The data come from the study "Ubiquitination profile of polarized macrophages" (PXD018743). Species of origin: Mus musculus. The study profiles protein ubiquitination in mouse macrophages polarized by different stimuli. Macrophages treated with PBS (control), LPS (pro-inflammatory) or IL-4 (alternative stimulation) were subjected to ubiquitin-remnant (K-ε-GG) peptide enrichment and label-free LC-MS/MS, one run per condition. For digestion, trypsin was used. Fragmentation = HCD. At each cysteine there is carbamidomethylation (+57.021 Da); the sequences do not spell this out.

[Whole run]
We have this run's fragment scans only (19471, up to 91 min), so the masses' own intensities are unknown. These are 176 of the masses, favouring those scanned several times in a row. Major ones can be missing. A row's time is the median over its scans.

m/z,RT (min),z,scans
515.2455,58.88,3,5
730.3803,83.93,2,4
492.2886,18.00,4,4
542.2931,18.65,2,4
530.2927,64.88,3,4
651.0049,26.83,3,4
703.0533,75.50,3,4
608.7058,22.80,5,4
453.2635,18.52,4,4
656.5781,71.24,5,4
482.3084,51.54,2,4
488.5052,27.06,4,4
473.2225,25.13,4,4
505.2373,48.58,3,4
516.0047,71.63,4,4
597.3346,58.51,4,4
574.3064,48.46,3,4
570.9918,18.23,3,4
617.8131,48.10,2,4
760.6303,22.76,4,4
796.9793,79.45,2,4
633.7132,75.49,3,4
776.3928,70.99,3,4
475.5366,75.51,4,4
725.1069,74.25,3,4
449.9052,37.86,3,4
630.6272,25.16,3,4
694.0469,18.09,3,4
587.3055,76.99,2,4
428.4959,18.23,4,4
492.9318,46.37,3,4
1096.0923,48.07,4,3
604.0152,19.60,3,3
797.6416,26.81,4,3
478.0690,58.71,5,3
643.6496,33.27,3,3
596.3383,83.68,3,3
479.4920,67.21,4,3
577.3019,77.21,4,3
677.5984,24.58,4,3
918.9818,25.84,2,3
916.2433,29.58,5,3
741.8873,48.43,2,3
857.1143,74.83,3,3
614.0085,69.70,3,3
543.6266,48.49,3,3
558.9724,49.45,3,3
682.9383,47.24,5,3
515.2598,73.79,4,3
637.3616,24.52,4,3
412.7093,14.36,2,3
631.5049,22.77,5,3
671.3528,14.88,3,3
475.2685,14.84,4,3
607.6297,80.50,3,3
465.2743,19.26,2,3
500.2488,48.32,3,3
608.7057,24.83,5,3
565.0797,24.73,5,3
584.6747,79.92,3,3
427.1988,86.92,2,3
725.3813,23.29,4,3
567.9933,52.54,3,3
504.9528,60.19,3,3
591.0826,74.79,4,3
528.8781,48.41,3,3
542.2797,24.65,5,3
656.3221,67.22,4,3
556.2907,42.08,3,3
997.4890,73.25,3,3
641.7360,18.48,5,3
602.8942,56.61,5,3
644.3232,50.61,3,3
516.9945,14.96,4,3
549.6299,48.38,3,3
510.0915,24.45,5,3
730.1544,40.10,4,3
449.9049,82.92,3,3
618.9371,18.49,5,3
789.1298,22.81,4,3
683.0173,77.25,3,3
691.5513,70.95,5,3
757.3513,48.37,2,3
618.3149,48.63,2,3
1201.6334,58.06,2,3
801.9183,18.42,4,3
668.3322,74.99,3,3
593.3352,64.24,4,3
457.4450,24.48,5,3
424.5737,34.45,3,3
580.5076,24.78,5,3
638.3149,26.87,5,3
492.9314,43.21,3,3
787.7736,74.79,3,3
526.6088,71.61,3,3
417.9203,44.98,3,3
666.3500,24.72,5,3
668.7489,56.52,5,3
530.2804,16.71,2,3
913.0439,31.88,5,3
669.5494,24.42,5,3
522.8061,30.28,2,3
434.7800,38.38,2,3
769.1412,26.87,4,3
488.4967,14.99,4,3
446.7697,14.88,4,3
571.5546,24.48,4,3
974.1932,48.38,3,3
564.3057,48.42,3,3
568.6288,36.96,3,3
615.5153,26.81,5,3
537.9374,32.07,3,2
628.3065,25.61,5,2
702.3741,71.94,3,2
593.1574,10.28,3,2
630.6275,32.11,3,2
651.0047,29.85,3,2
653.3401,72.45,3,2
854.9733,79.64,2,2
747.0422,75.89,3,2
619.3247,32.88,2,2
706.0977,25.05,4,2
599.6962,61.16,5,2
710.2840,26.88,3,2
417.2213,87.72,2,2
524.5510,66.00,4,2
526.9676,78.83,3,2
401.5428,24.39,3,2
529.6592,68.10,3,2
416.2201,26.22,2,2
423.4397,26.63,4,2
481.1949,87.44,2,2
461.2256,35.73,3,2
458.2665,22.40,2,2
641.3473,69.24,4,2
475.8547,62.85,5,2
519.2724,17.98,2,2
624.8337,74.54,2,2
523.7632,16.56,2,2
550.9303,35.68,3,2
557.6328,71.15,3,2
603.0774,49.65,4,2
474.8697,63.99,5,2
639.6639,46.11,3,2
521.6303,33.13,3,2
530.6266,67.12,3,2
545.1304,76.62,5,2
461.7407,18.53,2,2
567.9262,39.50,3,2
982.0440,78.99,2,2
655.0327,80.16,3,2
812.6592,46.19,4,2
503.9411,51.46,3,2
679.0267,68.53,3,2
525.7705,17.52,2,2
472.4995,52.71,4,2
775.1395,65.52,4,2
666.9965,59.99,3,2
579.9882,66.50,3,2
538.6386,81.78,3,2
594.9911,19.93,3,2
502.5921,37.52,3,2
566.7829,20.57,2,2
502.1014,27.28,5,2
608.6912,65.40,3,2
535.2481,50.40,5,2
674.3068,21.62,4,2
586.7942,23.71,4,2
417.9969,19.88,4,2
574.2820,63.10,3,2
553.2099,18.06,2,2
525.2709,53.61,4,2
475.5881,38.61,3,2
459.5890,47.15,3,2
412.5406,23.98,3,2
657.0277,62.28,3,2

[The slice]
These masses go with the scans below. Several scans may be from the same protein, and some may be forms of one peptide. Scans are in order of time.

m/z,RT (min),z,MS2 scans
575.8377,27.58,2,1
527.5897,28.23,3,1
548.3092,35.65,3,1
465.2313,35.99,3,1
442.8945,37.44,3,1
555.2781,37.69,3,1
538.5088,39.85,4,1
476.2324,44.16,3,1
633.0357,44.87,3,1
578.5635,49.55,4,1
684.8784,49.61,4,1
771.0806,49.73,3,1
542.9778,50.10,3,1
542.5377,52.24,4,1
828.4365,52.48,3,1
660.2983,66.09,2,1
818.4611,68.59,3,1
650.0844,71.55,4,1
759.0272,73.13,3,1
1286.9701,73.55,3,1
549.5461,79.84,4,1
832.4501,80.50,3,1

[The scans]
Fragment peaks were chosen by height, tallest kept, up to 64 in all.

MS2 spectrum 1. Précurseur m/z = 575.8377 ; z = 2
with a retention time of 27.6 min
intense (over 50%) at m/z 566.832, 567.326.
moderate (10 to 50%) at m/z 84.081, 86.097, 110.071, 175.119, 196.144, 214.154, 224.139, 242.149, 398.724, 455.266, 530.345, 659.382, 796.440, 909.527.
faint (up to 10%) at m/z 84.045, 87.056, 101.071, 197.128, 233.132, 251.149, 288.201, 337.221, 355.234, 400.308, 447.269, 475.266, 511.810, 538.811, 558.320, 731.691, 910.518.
Proposed peptides:
#1 QLLHEK[GG]IR (confidence 0.99)
Source protein: ATP-binding cassette sub-family E member 1 (Abce1, P61222)
Matched peaks:
prec-NH3^2 567.326
prec-H2O^2 566.832
y5^2 398.724
y5 796.440
y4 659.382
y6 909.527
a2 214.154
immonium H 110.071
immonium L/I 86.097
y3 530.345
y6^2 455.266
b2-H2O 224.139
b2 242.149
y1 175.119
b4-NH3 475.266
b3-H2O 337.221
b3 355.234
immonium E-H2O 84.045
y7^2 511.810
y2 288.201
a1 101.071
int(LH) 251.149

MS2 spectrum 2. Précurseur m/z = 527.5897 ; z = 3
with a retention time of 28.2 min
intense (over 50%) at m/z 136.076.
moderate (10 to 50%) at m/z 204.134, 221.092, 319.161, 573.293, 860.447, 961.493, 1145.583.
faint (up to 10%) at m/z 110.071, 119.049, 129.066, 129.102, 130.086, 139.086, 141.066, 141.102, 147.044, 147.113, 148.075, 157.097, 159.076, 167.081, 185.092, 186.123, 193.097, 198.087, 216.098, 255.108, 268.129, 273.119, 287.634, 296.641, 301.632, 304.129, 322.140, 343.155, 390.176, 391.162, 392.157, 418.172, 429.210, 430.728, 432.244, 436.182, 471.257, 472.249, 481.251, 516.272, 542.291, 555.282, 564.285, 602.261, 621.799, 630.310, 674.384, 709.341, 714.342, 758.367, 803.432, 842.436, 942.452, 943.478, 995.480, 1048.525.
Proposed peptides:
#1 YGTNPSTGEK[GG]LDGK (confidence 0.99)
Source protein: RING-type E3 ubiquitin-protein ligase PPIL2 (Ppil2, Q9D787)
Matched peaks:
immonium Y 136.076
y10^2 573.293
y2 204.134
y7 860.447
b2 221.092
y8 961.493
y10 1145.583
y3 319.161
b4 436.182
y4 432.244
y1-H2O 129.102
a2 193.097
y9 1048.525
int(TN) 216.098
int(GTN-H2O) 255.108
y5 674.384
b4-H2O 418.172
y6 803.432
y1 147.113
int(GT) 159.076
y8-H2O^2 472.249
b3 322.140
y10-H2O^2 564.285
int(GT-H2O) 141.066
int(GTN) 273.119
int(PS-CO) 157.097
y2-H2O 186.123
y11^2 630.310
int(PS) 185.092
int(TN-H2O) 198.087
y8-H2O 943.478
y1-NH3 130.086
int(K[GG]LD) 471.257
y8^2 481.251
y7^2 430.728
b6-H2O 602.261
b3-H2O 304.129
int(PSTGEK[GG]) 714.342
int(GEK[GG]L) 542.291
int(PS-H2O) 167.081
y11-NH3^2 621.799
y7-H2O 842.436
int(GEK[GG]) 429.210

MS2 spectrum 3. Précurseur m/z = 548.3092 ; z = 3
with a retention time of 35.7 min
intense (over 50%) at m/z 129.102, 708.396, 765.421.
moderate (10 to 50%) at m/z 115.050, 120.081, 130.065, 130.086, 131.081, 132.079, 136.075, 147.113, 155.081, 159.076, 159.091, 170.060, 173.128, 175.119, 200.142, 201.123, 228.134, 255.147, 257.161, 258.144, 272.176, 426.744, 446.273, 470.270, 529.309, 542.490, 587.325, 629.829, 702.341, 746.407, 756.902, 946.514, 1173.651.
Proposed peptides:
#1 INK[GG]LNSIKDVEQK (confidence 0.99)
Source protein: ATP-binding cassette sub-family E member 1 (Abce1, P61222)
Matched peaks:
y1-H2O 129.102
y12^2 765.421
y11^2 708.396
y1 147.113
y1-NH3 130.086
y12-NH3^2 756.902
b2 228.134
y10^2 587.325
y6 746.407
y8 946.514
b3 470.270
y10 1173.651
a2 200.142
y2-NH3 258.144
y2-H2O 257.161

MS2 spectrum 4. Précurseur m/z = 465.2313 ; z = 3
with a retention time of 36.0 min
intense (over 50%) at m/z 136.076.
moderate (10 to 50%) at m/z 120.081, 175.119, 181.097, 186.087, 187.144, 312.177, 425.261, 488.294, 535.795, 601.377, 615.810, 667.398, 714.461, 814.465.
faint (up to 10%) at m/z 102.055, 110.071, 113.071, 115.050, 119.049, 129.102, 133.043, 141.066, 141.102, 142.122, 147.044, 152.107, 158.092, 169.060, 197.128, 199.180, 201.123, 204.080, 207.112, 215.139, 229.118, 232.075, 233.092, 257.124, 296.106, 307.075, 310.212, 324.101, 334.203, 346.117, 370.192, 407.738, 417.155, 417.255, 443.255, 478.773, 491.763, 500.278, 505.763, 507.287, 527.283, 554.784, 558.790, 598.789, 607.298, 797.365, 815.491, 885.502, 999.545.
Proposed peptides:
#1 YCANAFK[GG]LHR (confidence 0.99)
Source protein: ATP-binding cassette sub-family E member 1 (Abce1, P61222)
Matched peaks:
immonium Y 136.076
y1 175.119
y3 425.261
y2 312.177
y4 667.398
y8^2 535.795
immonium F 120.081
y5 814.465
y9^2 615.810
int(AN) 186.087
y6 885.502
int(CA-CO) 204.080
y6^2 443.255
immonium C(cam) 133.043
y7 999.545
int(CA) 232.075
b2 324.101
y7^2 500.278
y5^2 407.738
int(CAN) 346.117
int(ANA) 257.124
y9-NH3^2 607.298
a2 296.106
y1-NH3 158.092
y8-NH3^2 527.283
y7-NH3^2 491.763
y4^2 334.203
int(CANA) 417.155
immonium H 110.071

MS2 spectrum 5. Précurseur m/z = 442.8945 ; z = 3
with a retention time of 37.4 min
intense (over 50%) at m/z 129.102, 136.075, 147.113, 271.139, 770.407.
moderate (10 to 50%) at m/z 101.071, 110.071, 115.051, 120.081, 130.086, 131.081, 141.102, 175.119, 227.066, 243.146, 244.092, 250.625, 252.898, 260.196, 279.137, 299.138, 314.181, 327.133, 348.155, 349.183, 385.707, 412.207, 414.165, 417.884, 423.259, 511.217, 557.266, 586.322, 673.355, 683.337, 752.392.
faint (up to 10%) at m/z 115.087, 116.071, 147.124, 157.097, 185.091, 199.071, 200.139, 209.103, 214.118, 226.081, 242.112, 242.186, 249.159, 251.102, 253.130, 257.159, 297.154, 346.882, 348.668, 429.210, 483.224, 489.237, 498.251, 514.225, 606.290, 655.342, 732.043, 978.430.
Proposed peptides:
#1 AK[GG]QDPSYYLK (confidence 0.99)
Source protein: RING-type E3 ubiquitin-protein ligase PPIL2 (Ppil2, Q9D787)
Matched peaks:
immonium Y 136.075
y1-H2O 129.102
y6 770.407
y1 147.113
y5 673.355
y4 586.322
b4 557.266
immonium Q 101.071
y2 260.196
y3 423.259
b2 314.181
y6^2 385.707
y1-NH3 130.086
int(QD) 244.092
y6-H2O 752.392
int(YY-CO) 299.138
int(SYY) 414.165
b4^2 279.137
int(YY) 327.133
int(PSYY) 511.217
int(PSY) 348.155
int(PS-CO) 157.097
int(SY) 251.102
int(PS) 185.091
y2-H2O 242.186
y5-H2O 655.342
b2-NH3 297.154

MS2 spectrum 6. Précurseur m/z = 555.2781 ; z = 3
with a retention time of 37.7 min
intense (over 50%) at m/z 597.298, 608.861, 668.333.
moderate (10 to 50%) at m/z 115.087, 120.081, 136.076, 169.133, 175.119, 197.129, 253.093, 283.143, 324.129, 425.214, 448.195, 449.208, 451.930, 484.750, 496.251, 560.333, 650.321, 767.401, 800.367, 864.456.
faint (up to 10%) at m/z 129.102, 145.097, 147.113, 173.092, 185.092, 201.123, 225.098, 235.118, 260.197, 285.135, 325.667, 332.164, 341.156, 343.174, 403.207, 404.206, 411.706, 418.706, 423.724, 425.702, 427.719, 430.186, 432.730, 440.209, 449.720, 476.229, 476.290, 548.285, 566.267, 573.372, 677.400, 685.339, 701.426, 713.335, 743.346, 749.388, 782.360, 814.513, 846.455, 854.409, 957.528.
Proposed peptides:
#1 DHAK[GG]FSPVATASYR (confidence 0.99)
Source protein: DNA-directed RNA polymerases I and III subunit RPAC1 (Polr1c, P52432)
Matched peaks:
y6 668.333
y5 597.298
b2 253.093
int(PV-CO) 169.133
y4 496.251
y7 767.401
y8 864.456
immonium F 120.081
b6 800.367
y3 425.214
immonium Y 136.076
b3 324.129
y1 175.119
y6-H2O 650.321
int(PV) 197.129
b5 713.335
b6-H2O 782.360
y8^2 432.730
b7-H2O^2 440.209
b4 566.267
int(AT) 173.092
int(AT-CO) 145.097
a5 685.339
a2 225.098
y7-H2O 749.388
y6-H2O^2 325.667
y8-H2O^2 423.724
int(AK[GG]FS) 548.285
int(SP) 185.092

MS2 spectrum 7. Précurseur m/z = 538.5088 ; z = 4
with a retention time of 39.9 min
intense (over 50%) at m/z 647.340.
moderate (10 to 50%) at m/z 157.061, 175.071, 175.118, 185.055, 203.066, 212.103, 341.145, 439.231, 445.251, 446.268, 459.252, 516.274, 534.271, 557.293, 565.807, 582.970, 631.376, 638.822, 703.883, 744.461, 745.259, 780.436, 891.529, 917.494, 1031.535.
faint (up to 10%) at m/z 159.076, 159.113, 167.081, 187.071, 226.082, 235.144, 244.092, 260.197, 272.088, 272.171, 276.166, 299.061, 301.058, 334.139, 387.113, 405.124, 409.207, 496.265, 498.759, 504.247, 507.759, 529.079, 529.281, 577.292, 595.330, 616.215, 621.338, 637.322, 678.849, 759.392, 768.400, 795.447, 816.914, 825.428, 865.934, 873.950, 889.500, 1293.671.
Proposed peptides:
#1 DSSDPNELYVNHK[GG]VYTR (confidence 0.99)
Source protein: DNA-directed RNA polymerases I and III subunit RPAC1 (Polr1c, P52432)
Matched peaks:
y9^2 647.340
a2 175.071
y10^2 703.883
y7^2 516.274
y8^2 565.807
y7 1031.535
int(PNE) 341.145
b2 203.066
y1 175.118
y5 780.436
int(PN) 212.103
y3 439.231
y13^3 582.970
y6^2 459.252
y6 917.494
b7 745.259
y8-NH3^2 557.293
y9-NH3^2 638.822
b2-H2O 185.055
y12^2 825.428
y11^2 768.400
y13^2 873.950
b3-H2O 272.088
int(NE) 244.092
y2 276.166
b4-H2O 387.113
y9 1293.671
b4 405.124
y7-NH3^2 507.759
int(NE-H2O) 226.082
y11-H2O^2 759.392
y12-NH3^2 816.914
b6 616.215

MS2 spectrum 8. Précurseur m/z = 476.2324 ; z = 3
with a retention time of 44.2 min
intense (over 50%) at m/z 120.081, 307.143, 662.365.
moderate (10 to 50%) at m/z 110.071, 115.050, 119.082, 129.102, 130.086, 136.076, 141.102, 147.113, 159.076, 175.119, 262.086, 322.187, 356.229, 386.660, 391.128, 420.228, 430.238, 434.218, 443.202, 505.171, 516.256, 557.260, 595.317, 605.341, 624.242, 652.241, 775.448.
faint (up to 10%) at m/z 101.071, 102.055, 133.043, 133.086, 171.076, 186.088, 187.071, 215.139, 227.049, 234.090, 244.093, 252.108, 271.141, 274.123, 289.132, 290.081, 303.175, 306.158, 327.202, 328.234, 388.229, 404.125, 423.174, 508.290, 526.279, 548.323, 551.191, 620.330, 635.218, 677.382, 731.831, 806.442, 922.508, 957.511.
Proposed peptides:
#1 TCENFIK[GG]LCK (confidence 0.99)
Source protein: RING-type E3 ubiquitin-protein ligase PPIL2 (Ppil2, Q9D787)
Matched peaks:
y4 662.365
immonium F 120.081
y2 307.143
y3 420.228
b2 262.086
b4 505.171
b5 652.241
y1-H2O 129.102
y1 147.113
y5 775.448
y1-NH3 130.086
int(IK[GG]) 356.229
a5 624.242
b3 391.128
int(K[GG]LC) 516.256
immonium C(cam) 133.043
int(EN) 244.093
int(CE) 290.081
int(LC) 274.123
int(CENF) 551.191
a2 234.090
y5^2 388.229
b5-NH3 635.218
immonium E 102.055
y2-H2O 289.132
int(CEN) 404.125
int(IK[GG]-CO) 328.234

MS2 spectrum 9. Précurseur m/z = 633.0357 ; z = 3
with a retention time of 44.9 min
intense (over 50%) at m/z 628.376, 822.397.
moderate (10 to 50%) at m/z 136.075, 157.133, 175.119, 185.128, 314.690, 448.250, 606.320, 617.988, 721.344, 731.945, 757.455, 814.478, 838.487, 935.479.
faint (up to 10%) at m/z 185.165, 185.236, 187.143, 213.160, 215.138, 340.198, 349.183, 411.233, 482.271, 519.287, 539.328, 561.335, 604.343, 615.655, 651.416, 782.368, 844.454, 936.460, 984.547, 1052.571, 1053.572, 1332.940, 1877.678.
Proposed peptides:
#1 AIIKPQYVDQIPK[GG]AAK (confidence 0.75)
#2 AIIKPQYVDQIPKAAK[GG] (confidence 0.15)
Source protein: ATP-binding cassette sub-family E member 1 (Abce1, P61222)
Matched peaks (top candidate):
y5 628.376
a2 157.133
b2 185.128
b7 814.478
immonium Y 136.075
y5^2 314.690
int(PK[GG]AA) 482.271
b6 651.416
int(PK[GG]A) 411.233
y8 984.547

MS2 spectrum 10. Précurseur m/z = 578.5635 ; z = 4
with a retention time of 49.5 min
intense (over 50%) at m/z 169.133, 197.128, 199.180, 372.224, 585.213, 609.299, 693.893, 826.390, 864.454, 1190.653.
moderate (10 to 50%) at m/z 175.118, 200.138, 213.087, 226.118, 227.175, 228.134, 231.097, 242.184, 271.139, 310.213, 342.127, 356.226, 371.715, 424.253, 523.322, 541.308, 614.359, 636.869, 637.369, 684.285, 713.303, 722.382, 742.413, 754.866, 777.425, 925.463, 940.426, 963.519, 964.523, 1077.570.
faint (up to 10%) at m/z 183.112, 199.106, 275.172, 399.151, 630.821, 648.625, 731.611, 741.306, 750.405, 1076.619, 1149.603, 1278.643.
Proposed peptides:
#1 LKPDEGGEVPVLNVSYK[GG]PQK (confidence 0.99)
Source protein: ATP-binding cassette sub-family E member 1 (Abce1, P61222)
Matched peaks:
b8 826.390
y3 372.224
y6 864.454
y11^2 693.893
int(PDEGGE) 585.213
y9 1190.653
b19^3 722.382
int(PVLN) 424.253
y8 1077.570
y4 614.359
int(PVLNV) 523.322
y5 777.425
int(PDE) 342.127
int(PVL) 310.213
y7 963.519
b9 925.463
b2 242.184
y2 275.172
int(PDEG) 399.151

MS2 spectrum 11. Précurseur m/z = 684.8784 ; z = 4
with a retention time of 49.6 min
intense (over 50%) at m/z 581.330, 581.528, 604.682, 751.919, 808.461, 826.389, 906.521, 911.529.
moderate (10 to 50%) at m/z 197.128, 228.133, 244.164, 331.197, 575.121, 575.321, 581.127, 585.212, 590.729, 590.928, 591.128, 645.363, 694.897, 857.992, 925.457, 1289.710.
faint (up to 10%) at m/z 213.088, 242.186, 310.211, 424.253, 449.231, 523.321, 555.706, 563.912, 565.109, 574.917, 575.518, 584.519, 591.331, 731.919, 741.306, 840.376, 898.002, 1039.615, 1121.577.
Relative to scan 10, this peptide measures about 425.26 Da heavier. Shared peaks include scan 10's b2, b8 and b9. Shifted by that mass, divided by the ion's charge: scan 10's y4 to 1039.615 (y8 here), y6 to 1289.710 (y10 here), y11^2 to 906.521 (y15^2 here).
Proposed peptides:
#1 LKPDEGGEVPVLNVSYKPQK[GG]ISPK (confidence 0.98)
Source protein: ATP-binding cassette sub-family E member 1 (Abce1, P61222)
Matched peaks:
y15^2 906.521
y12^2 751.919
y13^2 808.461
y7 911.529
b8 826.389
y15^3 604.682
b9 925.457
y10^2 645.363
int(PDEGGE) 585.212
int(VP) 197.128
y14^2 857.992
y2 244.164
y11^2 694.897
y10 1289.710
int(LN) 228.133
y3 331.197
y8 1039.615
b11 1121.577
int(PVLNV) 523.321
b2 242.186
y15-NH3^2 898.002
int(PVLN) 424.253
int(PD) 213.088
int(PVL) 310.211

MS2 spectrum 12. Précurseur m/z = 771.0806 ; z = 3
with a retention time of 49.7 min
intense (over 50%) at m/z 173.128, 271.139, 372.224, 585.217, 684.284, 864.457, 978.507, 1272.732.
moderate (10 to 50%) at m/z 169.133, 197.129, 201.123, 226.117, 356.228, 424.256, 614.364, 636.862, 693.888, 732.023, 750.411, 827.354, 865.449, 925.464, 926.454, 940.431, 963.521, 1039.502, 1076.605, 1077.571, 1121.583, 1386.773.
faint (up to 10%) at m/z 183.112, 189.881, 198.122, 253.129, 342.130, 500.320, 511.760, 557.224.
Proposed peptides:
#1 LK[GG]PDEGGEVPVLNVSYKPQK (confidence 0.90)
Source protein: ATP-binding cassette sub-family E member 1 (Abce1, P61222)
Matched peaks:
y3 372.224
y18^2 978.507
y11 1272.732
int(PDEGGE) 585.217
y6 750.411
b2 356.228
y8 963.521
b8 940.431
y9 1076.605
b9 1039.502
y11^2 636.862
int(PVLN) 424.256
y4 500.320
int(PDE) 342.130

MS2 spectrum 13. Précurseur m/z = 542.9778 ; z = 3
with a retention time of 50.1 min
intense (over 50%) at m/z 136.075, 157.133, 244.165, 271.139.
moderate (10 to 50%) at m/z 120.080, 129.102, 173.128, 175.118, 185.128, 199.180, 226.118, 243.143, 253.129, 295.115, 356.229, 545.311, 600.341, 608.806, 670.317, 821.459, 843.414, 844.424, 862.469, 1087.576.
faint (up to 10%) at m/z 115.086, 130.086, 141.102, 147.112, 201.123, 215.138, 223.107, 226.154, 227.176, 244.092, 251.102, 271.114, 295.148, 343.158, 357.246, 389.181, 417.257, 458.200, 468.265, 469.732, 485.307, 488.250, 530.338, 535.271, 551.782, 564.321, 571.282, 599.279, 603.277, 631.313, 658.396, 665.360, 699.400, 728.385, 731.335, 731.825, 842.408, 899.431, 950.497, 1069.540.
Proposed peptides:
#1 AIIK[GG]PQYVDQIPK (confidence 0.99)
Source protein: ATP-binding cassette sub-family E member 1 (Abce1, P61222)
Matched peaks:
a2 157.133
immonium Y 136.075
y2 244.165
y9 1087.576
b2 185.128
int(II-CO) 199.180
y1-H2O 129.102
int(IK[GG]) 356.229
y7 862.469
int(PQ) 226.118
y6 699.400
int(PQYVDQ) 731.335
y10^2 665.360
y2-H2O 226.154
int(VDQ) 343.158
int(II) 227.176
y1 147.112
int(PQY) 389.181
int(PQYVD) 603.277
y4 485.307
int(PQYV) 488.250
int(DQ) 244.092
y1-NH3 130.086
y3 357.246
int(K[GG]PQY) 631.313

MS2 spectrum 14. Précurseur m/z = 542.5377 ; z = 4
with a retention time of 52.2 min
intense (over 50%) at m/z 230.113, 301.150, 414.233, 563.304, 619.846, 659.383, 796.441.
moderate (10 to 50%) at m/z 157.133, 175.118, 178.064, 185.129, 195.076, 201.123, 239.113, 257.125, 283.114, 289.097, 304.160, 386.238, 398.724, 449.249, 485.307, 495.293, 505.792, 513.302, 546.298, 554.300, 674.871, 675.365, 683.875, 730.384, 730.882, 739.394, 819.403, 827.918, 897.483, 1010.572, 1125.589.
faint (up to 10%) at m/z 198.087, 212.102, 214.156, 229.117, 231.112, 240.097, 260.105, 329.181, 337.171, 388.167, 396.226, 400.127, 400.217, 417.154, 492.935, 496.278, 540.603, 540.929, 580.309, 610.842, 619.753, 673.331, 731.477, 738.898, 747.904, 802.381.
Proposed peptides:
#1 TQAIVCQQLDLTHLK[GG]ER (confidence 0.99)
Source protein: ATP-binding cassette sub-family E member 1 (Abce1, P61222)
Matched peaks:
b3 301.150
y9^2 619.846
b4 414.233
y8^2 563.304
y4 659.383
y5 796.441
b2 230.113
y3 546.298
y10-NH3^2 675.365
y6 897.483
y5^2 398.724
b5 513.302
y6^2 449.249
int(CQ) 289.097
y7^2 505.792
y11-NH3^2 739.394
y10-H2O^2 674.871
a4 386.238
y8 1125.589
y7 1010.572
y10^2 683.875
int(LD-CO) 201.123
y1 175.118
y2 304.160
a5 485.307
int(AI-CO) 157.133
y12^2 827.918
int(AI) 185.129
b5-H2O 495.293
int(TH) 239.113
y12-NH3^2 819.403
y8-H2O^2 554.300
int(QQ) 257.125
y11-H2O^2 738.898
int(VC) 260.105
int(LD) 229.117
int(CQQ) 417.154
b2-H2O 212.102
y11^2 747.904
b6 673.331
b4-H2O 396.226
int(VCQ) 388.167
b5-NH3 496.278
y9-H2O^2 610.842

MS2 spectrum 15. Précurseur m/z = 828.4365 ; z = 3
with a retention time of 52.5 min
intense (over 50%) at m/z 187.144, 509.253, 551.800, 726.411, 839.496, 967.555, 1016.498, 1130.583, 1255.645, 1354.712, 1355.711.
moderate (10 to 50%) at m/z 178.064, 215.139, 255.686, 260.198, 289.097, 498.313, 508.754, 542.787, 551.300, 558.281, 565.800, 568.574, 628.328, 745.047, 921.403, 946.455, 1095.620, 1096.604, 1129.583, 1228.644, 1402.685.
Proposed peptides:
#1 KDETK[GG]TQAIVCQQLDLTHLK (confidence 0.55)
#2 K[GG]DETKTQAIVCQQLDLTHLK (confidence 0.35)
Source protein: ATP-binding cassette sub-family E member 1 (Abce1, P61222)
Matched peaks (top candidate):
y10 1255.645
y11 M+1 1355.711
int(LT-CO) 187.144
y7 839.496
y6 726.411
b8 1016.498
y8 967.555
y11 1354.712
b8^2 508.754
b10 1228.644
int(LT) 215.139
b9 1129.583
y9 1095.620
int(CQ) 289.097
y10^2 628.328
y2 260.198

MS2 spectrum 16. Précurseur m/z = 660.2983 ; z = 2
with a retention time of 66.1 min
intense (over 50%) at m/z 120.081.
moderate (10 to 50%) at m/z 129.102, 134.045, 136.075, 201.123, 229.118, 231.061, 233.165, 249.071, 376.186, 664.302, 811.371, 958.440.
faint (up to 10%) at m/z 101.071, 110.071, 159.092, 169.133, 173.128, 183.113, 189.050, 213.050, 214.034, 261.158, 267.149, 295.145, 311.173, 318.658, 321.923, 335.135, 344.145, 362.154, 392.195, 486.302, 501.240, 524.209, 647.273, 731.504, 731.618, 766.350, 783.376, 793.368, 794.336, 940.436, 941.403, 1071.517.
Proposed peptides:
#1 K[GG]SGNYFFLDD (confidence 0.99)
Source protein: ATP-binding cassette sub-family E member 1 (Abce1, P61222)
Matched peaks:
immonium F 120.081
b6 811.371
y2 249.071
b7 958.440
b5 664.302
int(LD) 229.118
int(FL-CO) 233.165
immonium Y 136.075
y1 134.045
y2-H2O 231.061
int(FLD) 376.186
int(LD-CO) 201.123
int(FL) 261.158
y3 362.154
b6-NH3 794.336
int(FF-CO) 267.149
b8 1071.517
b7-H2O 940.436
int(FF) 295.145
b4 501.240
int(GNY) 335.135
a6 783.376
b5-NH3 647.273
b7-NH3 941.403
y3-H2O 344.145

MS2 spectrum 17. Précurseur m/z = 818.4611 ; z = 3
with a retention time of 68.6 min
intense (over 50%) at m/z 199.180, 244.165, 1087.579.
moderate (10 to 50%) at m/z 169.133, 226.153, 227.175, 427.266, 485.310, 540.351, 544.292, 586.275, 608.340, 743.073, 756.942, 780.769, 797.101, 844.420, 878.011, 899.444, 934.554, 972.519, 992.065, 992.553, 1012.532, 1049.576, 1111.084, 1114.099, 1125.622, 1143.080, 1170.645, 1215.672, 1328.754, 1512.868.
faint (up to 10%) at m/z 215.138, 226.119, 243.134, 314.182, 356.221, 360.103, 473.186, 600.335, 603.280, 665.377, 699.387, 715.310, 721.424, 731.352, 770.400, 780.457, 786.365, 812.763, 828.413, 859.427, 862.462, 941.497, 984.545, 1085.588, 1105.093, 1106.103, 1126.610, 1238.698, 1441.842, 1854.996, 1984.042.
Relative to scan 13, the neutral mass is about 826.45 Da heavier. Shared peaks include that scan's y2, y4, y7 and y9.
Proposed peptides:
#1 ILEDDLK[GG]AIIKPQYVDQIPK (confidence 0.99)
Source protein: ATP-binding cassette sub-family E member 1 (Abce1, P61222)
Matched peaks:
y2 244.165
a2 199.180
y9 1087.579
b2 227.175
y18^2 1114.099
y13^2 756.942
y17^2 1049.576
y9^2 544.292
y14^2 878.011
b8 1012.532
y10 1215.672
y10^2 608.340
y2-H2O 226.153
int(LK[GG]AI) 540.351
y8-H2O 972.519
y16^2 992.065
y19^2 1170.645
y4 485.310
y19^3 780.769
b5 586.275
int(LK[GG]A) 427.266
y13 1512.868
b9 1125.622
y11 1328.754
y15^2 934.554
y18^3 743.073
int(LE-CO) 215.138
y7 862.462
y12^2 721.424
int(PQ) 226.119
int(LEDD) 473.186
b3 356.221
int(LE) 243.134
y18-H2O^2 1105.093
b10 1238.698
int(K[GG]A) 314.182
int(PQYVD) 603.280
int(EDD) 360.103
y12 1441.842
b7 941.497
y5 600.335

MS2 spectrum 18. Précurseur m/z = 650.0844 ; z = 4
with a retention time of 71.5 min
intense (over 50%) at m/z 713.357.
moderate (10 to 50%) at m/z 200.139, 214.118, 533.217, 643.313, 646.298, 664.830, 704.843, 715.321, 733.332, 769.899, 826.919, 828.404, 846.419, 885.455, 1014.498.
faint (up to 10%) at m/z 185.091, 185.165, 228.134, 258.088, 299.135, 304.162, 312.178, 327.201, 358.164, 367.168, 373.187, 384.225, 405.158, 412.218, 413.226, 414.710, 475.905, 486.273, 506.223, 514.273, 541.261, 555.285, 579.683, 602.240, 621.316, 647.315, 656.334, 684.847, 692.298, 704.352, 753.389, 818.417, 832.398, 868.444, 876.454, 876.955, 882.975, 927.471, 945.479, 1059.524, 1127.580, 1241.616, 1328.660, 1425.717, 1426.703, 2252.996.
Proposed peptides:
#1 CPFGALSIVNLPSNLEK[GG]ETTHR (confidence 0.95)
Source protein: ATP-binding cassette sub-family E member 1 (Abce1, P61222)
Matched peaks:
y11^2 713.357
b7-H2O 715.321
b7 733.332
b8-H2O 828.404
y7 1014.498
int(NL-CO) 200.139
y11-NH3^2 704.843
b8 846.419
b5 533.217
int(VN) 214.118
y12^2 769.899
y5 643.313
y6 885.455
y10^2 664.830
b6 646.298
y13^2 826.919
y11 1425.717
y4 514.273
y13-NH3^2 818.417
int(PSN) 299.135
int(PFGAL) 486.273
y8 1127.580
y9 1241.616
y3 413.226
int(PFGA) 373.187
b3 405.158
y2 312.178
y10 1328.660
b10 1059.524
b9 945.479
y11-H2O^2 704.352
y14^2 M+1 876.955
int(IVN) 327.201
y9^2 621.316
int(NLPS) 412.218
int(NL) 228.134
y8-H2O^2 555.285
y11^3 475.905
y14^2 876.454
int(PSNLE) 541.261
b9-H2O 927.471
int(PS) 185.091
b2 258.088

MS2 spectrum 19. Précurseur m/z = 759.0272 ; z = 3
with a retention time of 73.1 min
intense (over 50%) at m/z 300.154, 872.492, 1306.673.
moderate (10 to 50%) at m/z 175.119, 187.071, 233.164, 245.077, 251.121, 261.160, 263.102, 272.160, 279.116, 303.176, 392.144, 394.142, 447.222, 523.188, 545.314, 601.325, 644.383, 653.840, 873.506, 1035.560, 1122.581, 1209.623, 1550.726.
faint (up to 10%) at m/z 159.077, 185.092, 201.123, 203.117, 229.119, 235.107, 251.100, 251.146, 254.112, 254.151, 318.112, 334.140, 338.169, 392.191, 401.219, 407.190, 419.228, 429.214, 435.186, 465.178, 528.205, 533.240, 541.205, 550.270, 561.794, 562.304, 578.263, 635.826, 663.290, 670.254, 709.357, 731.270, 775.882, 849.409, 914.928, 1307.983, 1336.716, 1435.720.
Proposed peptides:
#1 ADIFMFDEPSSYLDVK[GG]QR (confidence 0.99)
Source protein: ATP-binding cassette sub-family E member 1 (Abce1, P61222)
Matched peaks:
y10 1306.673
y6 872.492
b3 300.154
y10^2 653.840
y3 545.314
y4 644.383
int(FM-CO) 251.121
y8 1122.581
y9 1209.623
y7 1035.560
int(FM) 279.116
int(FD) 263.102
int(FDE) 392.144
int(MFD) 394.142
y2 303.176
int(IF) 261.160
b2 187.071
int(MFDE) 523.188
a3 272.160
b4 447.222
int(IF-CO) 233.164
y12 1550.726
int(DE) 245.077
y1 175.119
a4 419.228
b5 578.263
int(PS) 185.092
y11 1435.720
int(FD-CO) 235.107
y14^2 914.928
int(DI-CO) 201.123
y11-H2O^2 709.357
y12^2 775.882
a2 159.077
int(DI) 229.119
a5 550.270
y13^2 849.409
y8^2 561.794
int(PSSY) 435.186
b4-H2O 429.214
int(SY) 251.100

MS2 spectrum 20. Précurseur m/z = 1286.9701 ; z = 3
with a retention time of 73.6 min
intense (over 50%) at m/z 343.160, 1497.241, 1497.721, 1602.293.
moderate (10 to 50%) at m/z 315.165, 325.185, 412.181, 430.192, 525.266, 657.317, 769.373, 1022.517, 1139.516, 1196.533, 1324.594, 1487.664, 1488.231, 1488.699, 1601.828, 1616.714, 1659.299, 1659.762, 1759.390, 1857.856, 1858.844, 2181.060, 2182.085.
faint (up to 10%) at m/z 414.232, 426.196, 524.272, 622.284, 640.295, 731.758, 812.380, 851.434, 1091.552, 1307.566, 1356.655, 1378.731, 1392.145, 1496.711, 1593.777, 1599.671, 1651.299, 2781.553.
Proposed peptides:
#1 NEVSLNPLPLATEEGNPLLK[GG]QYQGPTGDSSATFEK (confidence 0.90)
Source protein: Neutral amino acid transporter B(0) (Slc1a5, P51912)
Matched peaks:
b3 343.160
y12 1196.533
b4-H2O 412.181
b4 430.192
y7 769.373
b31-H2O^2 1659.299
b5-H2O 525.266
b6 657.317
y14 1487.664
y19 2181.060
b27^2 1488.231
y16 1857.856
y13 1324.594
y29^2 1601.828
y11 1139.516
int(LNP) 325.185
a3 315.165
int(VSLN) 414.232
y27^2 1496.711
y13-NH3 1307.566
y4 524.272
b6-NH3 640.295
b13 1378.731

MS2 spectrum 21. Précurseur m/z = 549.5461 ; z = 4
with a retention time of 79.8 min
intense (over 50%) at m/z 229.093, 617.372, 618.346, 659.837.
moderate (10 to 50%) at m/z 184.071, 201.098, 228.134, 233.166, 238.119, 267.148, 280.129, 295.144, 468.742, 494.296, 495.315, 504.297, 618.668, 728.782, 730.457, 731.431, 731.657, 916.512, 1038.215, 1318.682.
Proposed peptides:
#1 NNIFFIKPSDFQHLSFLK (confidence 0.60)
Source protein: Toll-like receptor 7 (Tlr7, P58681), if the peptide is right
Matched peaks:
y11^2 659.837
b2 229.093
y11 1318.682
y15^3 618.668
y4 494.296
a2 201.098

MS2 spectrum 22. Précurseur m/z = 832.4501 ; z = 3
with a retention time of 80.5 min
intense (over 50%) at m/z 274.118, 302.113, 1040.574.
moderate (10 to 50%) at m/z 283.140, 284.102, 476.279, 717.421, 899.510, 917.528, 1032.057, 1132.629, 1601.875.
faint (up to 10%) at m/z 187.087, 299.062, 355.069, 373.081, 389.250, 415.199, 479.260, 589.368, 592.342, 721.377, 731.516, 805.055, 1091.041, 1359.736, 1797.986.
Proposed peptides:
#1 DWLPGQPVLENLSQSIQLSK[GG]K selected as M+1 (confidence 0.98)
Source protein: Toll-like receptor 7 (Tlr7, P58681)
Matched peaks:
b2 302.113
y18^2 1040.574
a2 274.118
int(PGQ) 283.140
y9 1132.629
b2-H2O 284.102
y15^2 899.510
y3 476.279
y7 917.528
y5 717.421
y13 1601.875
y18-NH3^2 1032.057
y4 589.368
y15 1797.986
int(PGQPV) 479.260
y2 389.250
y11 1359.736
int(PGQPVL) 592.342
b3 415.199

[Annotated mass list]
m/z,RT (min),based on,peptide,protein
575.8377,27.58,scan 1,QLLHEK[GG]IR,Abce1
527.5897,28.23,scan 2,YGTNPSTGEK[GG]LDGK,Ppil2
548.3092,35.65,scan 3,INK[GG]LNSIKDVEQK,Abce1
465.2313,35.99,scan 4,YCANAFK[GG]LHR,Abce1
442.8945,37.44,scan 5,AK[GG]QDPSYYLK,Ppil2
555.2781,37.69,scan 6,DHAK[GG]FSPVATASYR,Polr1c
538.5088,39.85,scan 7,DSSDPNELYVNHK[GG]VYTR,Polr1c
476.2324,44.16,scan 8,TCENFIK[GG]LCK,Ppil2
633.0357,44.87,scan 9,AIIKPQYVDQIPK[GG]AAK (site uncertain),Abce1
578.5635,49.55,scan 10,LKPDEGGEVPVLNVSYK[GG]PQK,Abce1
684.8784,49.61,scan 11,LKPDEGGEVPVLNVSYKPQK[GG]ISPK,Abce1
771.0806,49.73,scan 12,LK[GG]PDEGGEVPVLNVSYKPQK,Abce1
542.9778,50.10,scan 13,AIIK[GG]PQYVDQIPK,Abce1
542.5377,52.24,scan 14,TQAIVCQQLDLTHLK[GG]ER,Abce1
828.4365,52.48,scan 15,KDETK[GG]TQAIVCQQLDLTHLK (site uncertain),Abce1
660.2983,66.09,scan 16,K[GG]SGNYFFLDD,Abce1
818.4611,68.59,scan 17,ILEDDLK[GG]AIIKPQYVDQIPK,Abce1
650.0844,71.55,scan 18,CPFGALSIVNLPSNLEK[GG]ETTHR,Abce1
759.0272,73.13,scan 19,ADIFMFDEPSSYLDVK[GG]QR,Abce1
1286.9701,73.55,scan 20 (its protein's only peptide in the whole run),NEVSLNPLPLATEEGNPLLK[GG]QYQGPTGDSSATFEK,Slc1a5 (rests on one peptide)
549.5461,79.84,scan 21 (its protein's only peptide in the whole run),NNIFFIKPSDFQHLSFLK (uncertain),"Tlr7, if the peptide is right (rests on one peptide)"
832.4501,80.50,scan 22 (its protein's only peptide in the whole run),DWLPGQPVLENLSQSIQLSK[GG]K selected as M+1,Tlr7 (rests on one peptide)

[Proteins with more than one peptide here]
- Scans 1, 3, 4, 9, 10, 11, 12, 13, 14, 15, 16, 17, 18 and 19: 13 peptides of ATP-binding cassette sub-family E member 1 (Abce1, P61222). These scans cover residues 65-96, 159-181, 191-212, 235-252, 396-419, 426-433 and 577-599 of its 599 residues.
- Scans 2, 5 and 8: 3 peptides of RING-type E3 ubiquitin-protein ligase PPIL2 (Ppil2, Q9D787). These scans cover residues 73-86, 189-198 and 303-312 of its 521 residues.
- Scans 6 and 7: 2 peptides of DNA-directed RNA polymerases I and III subunit RPAC1 (Polr1c, P52432). These scans cover residues 155-171 and 221-234 of its 346 residues.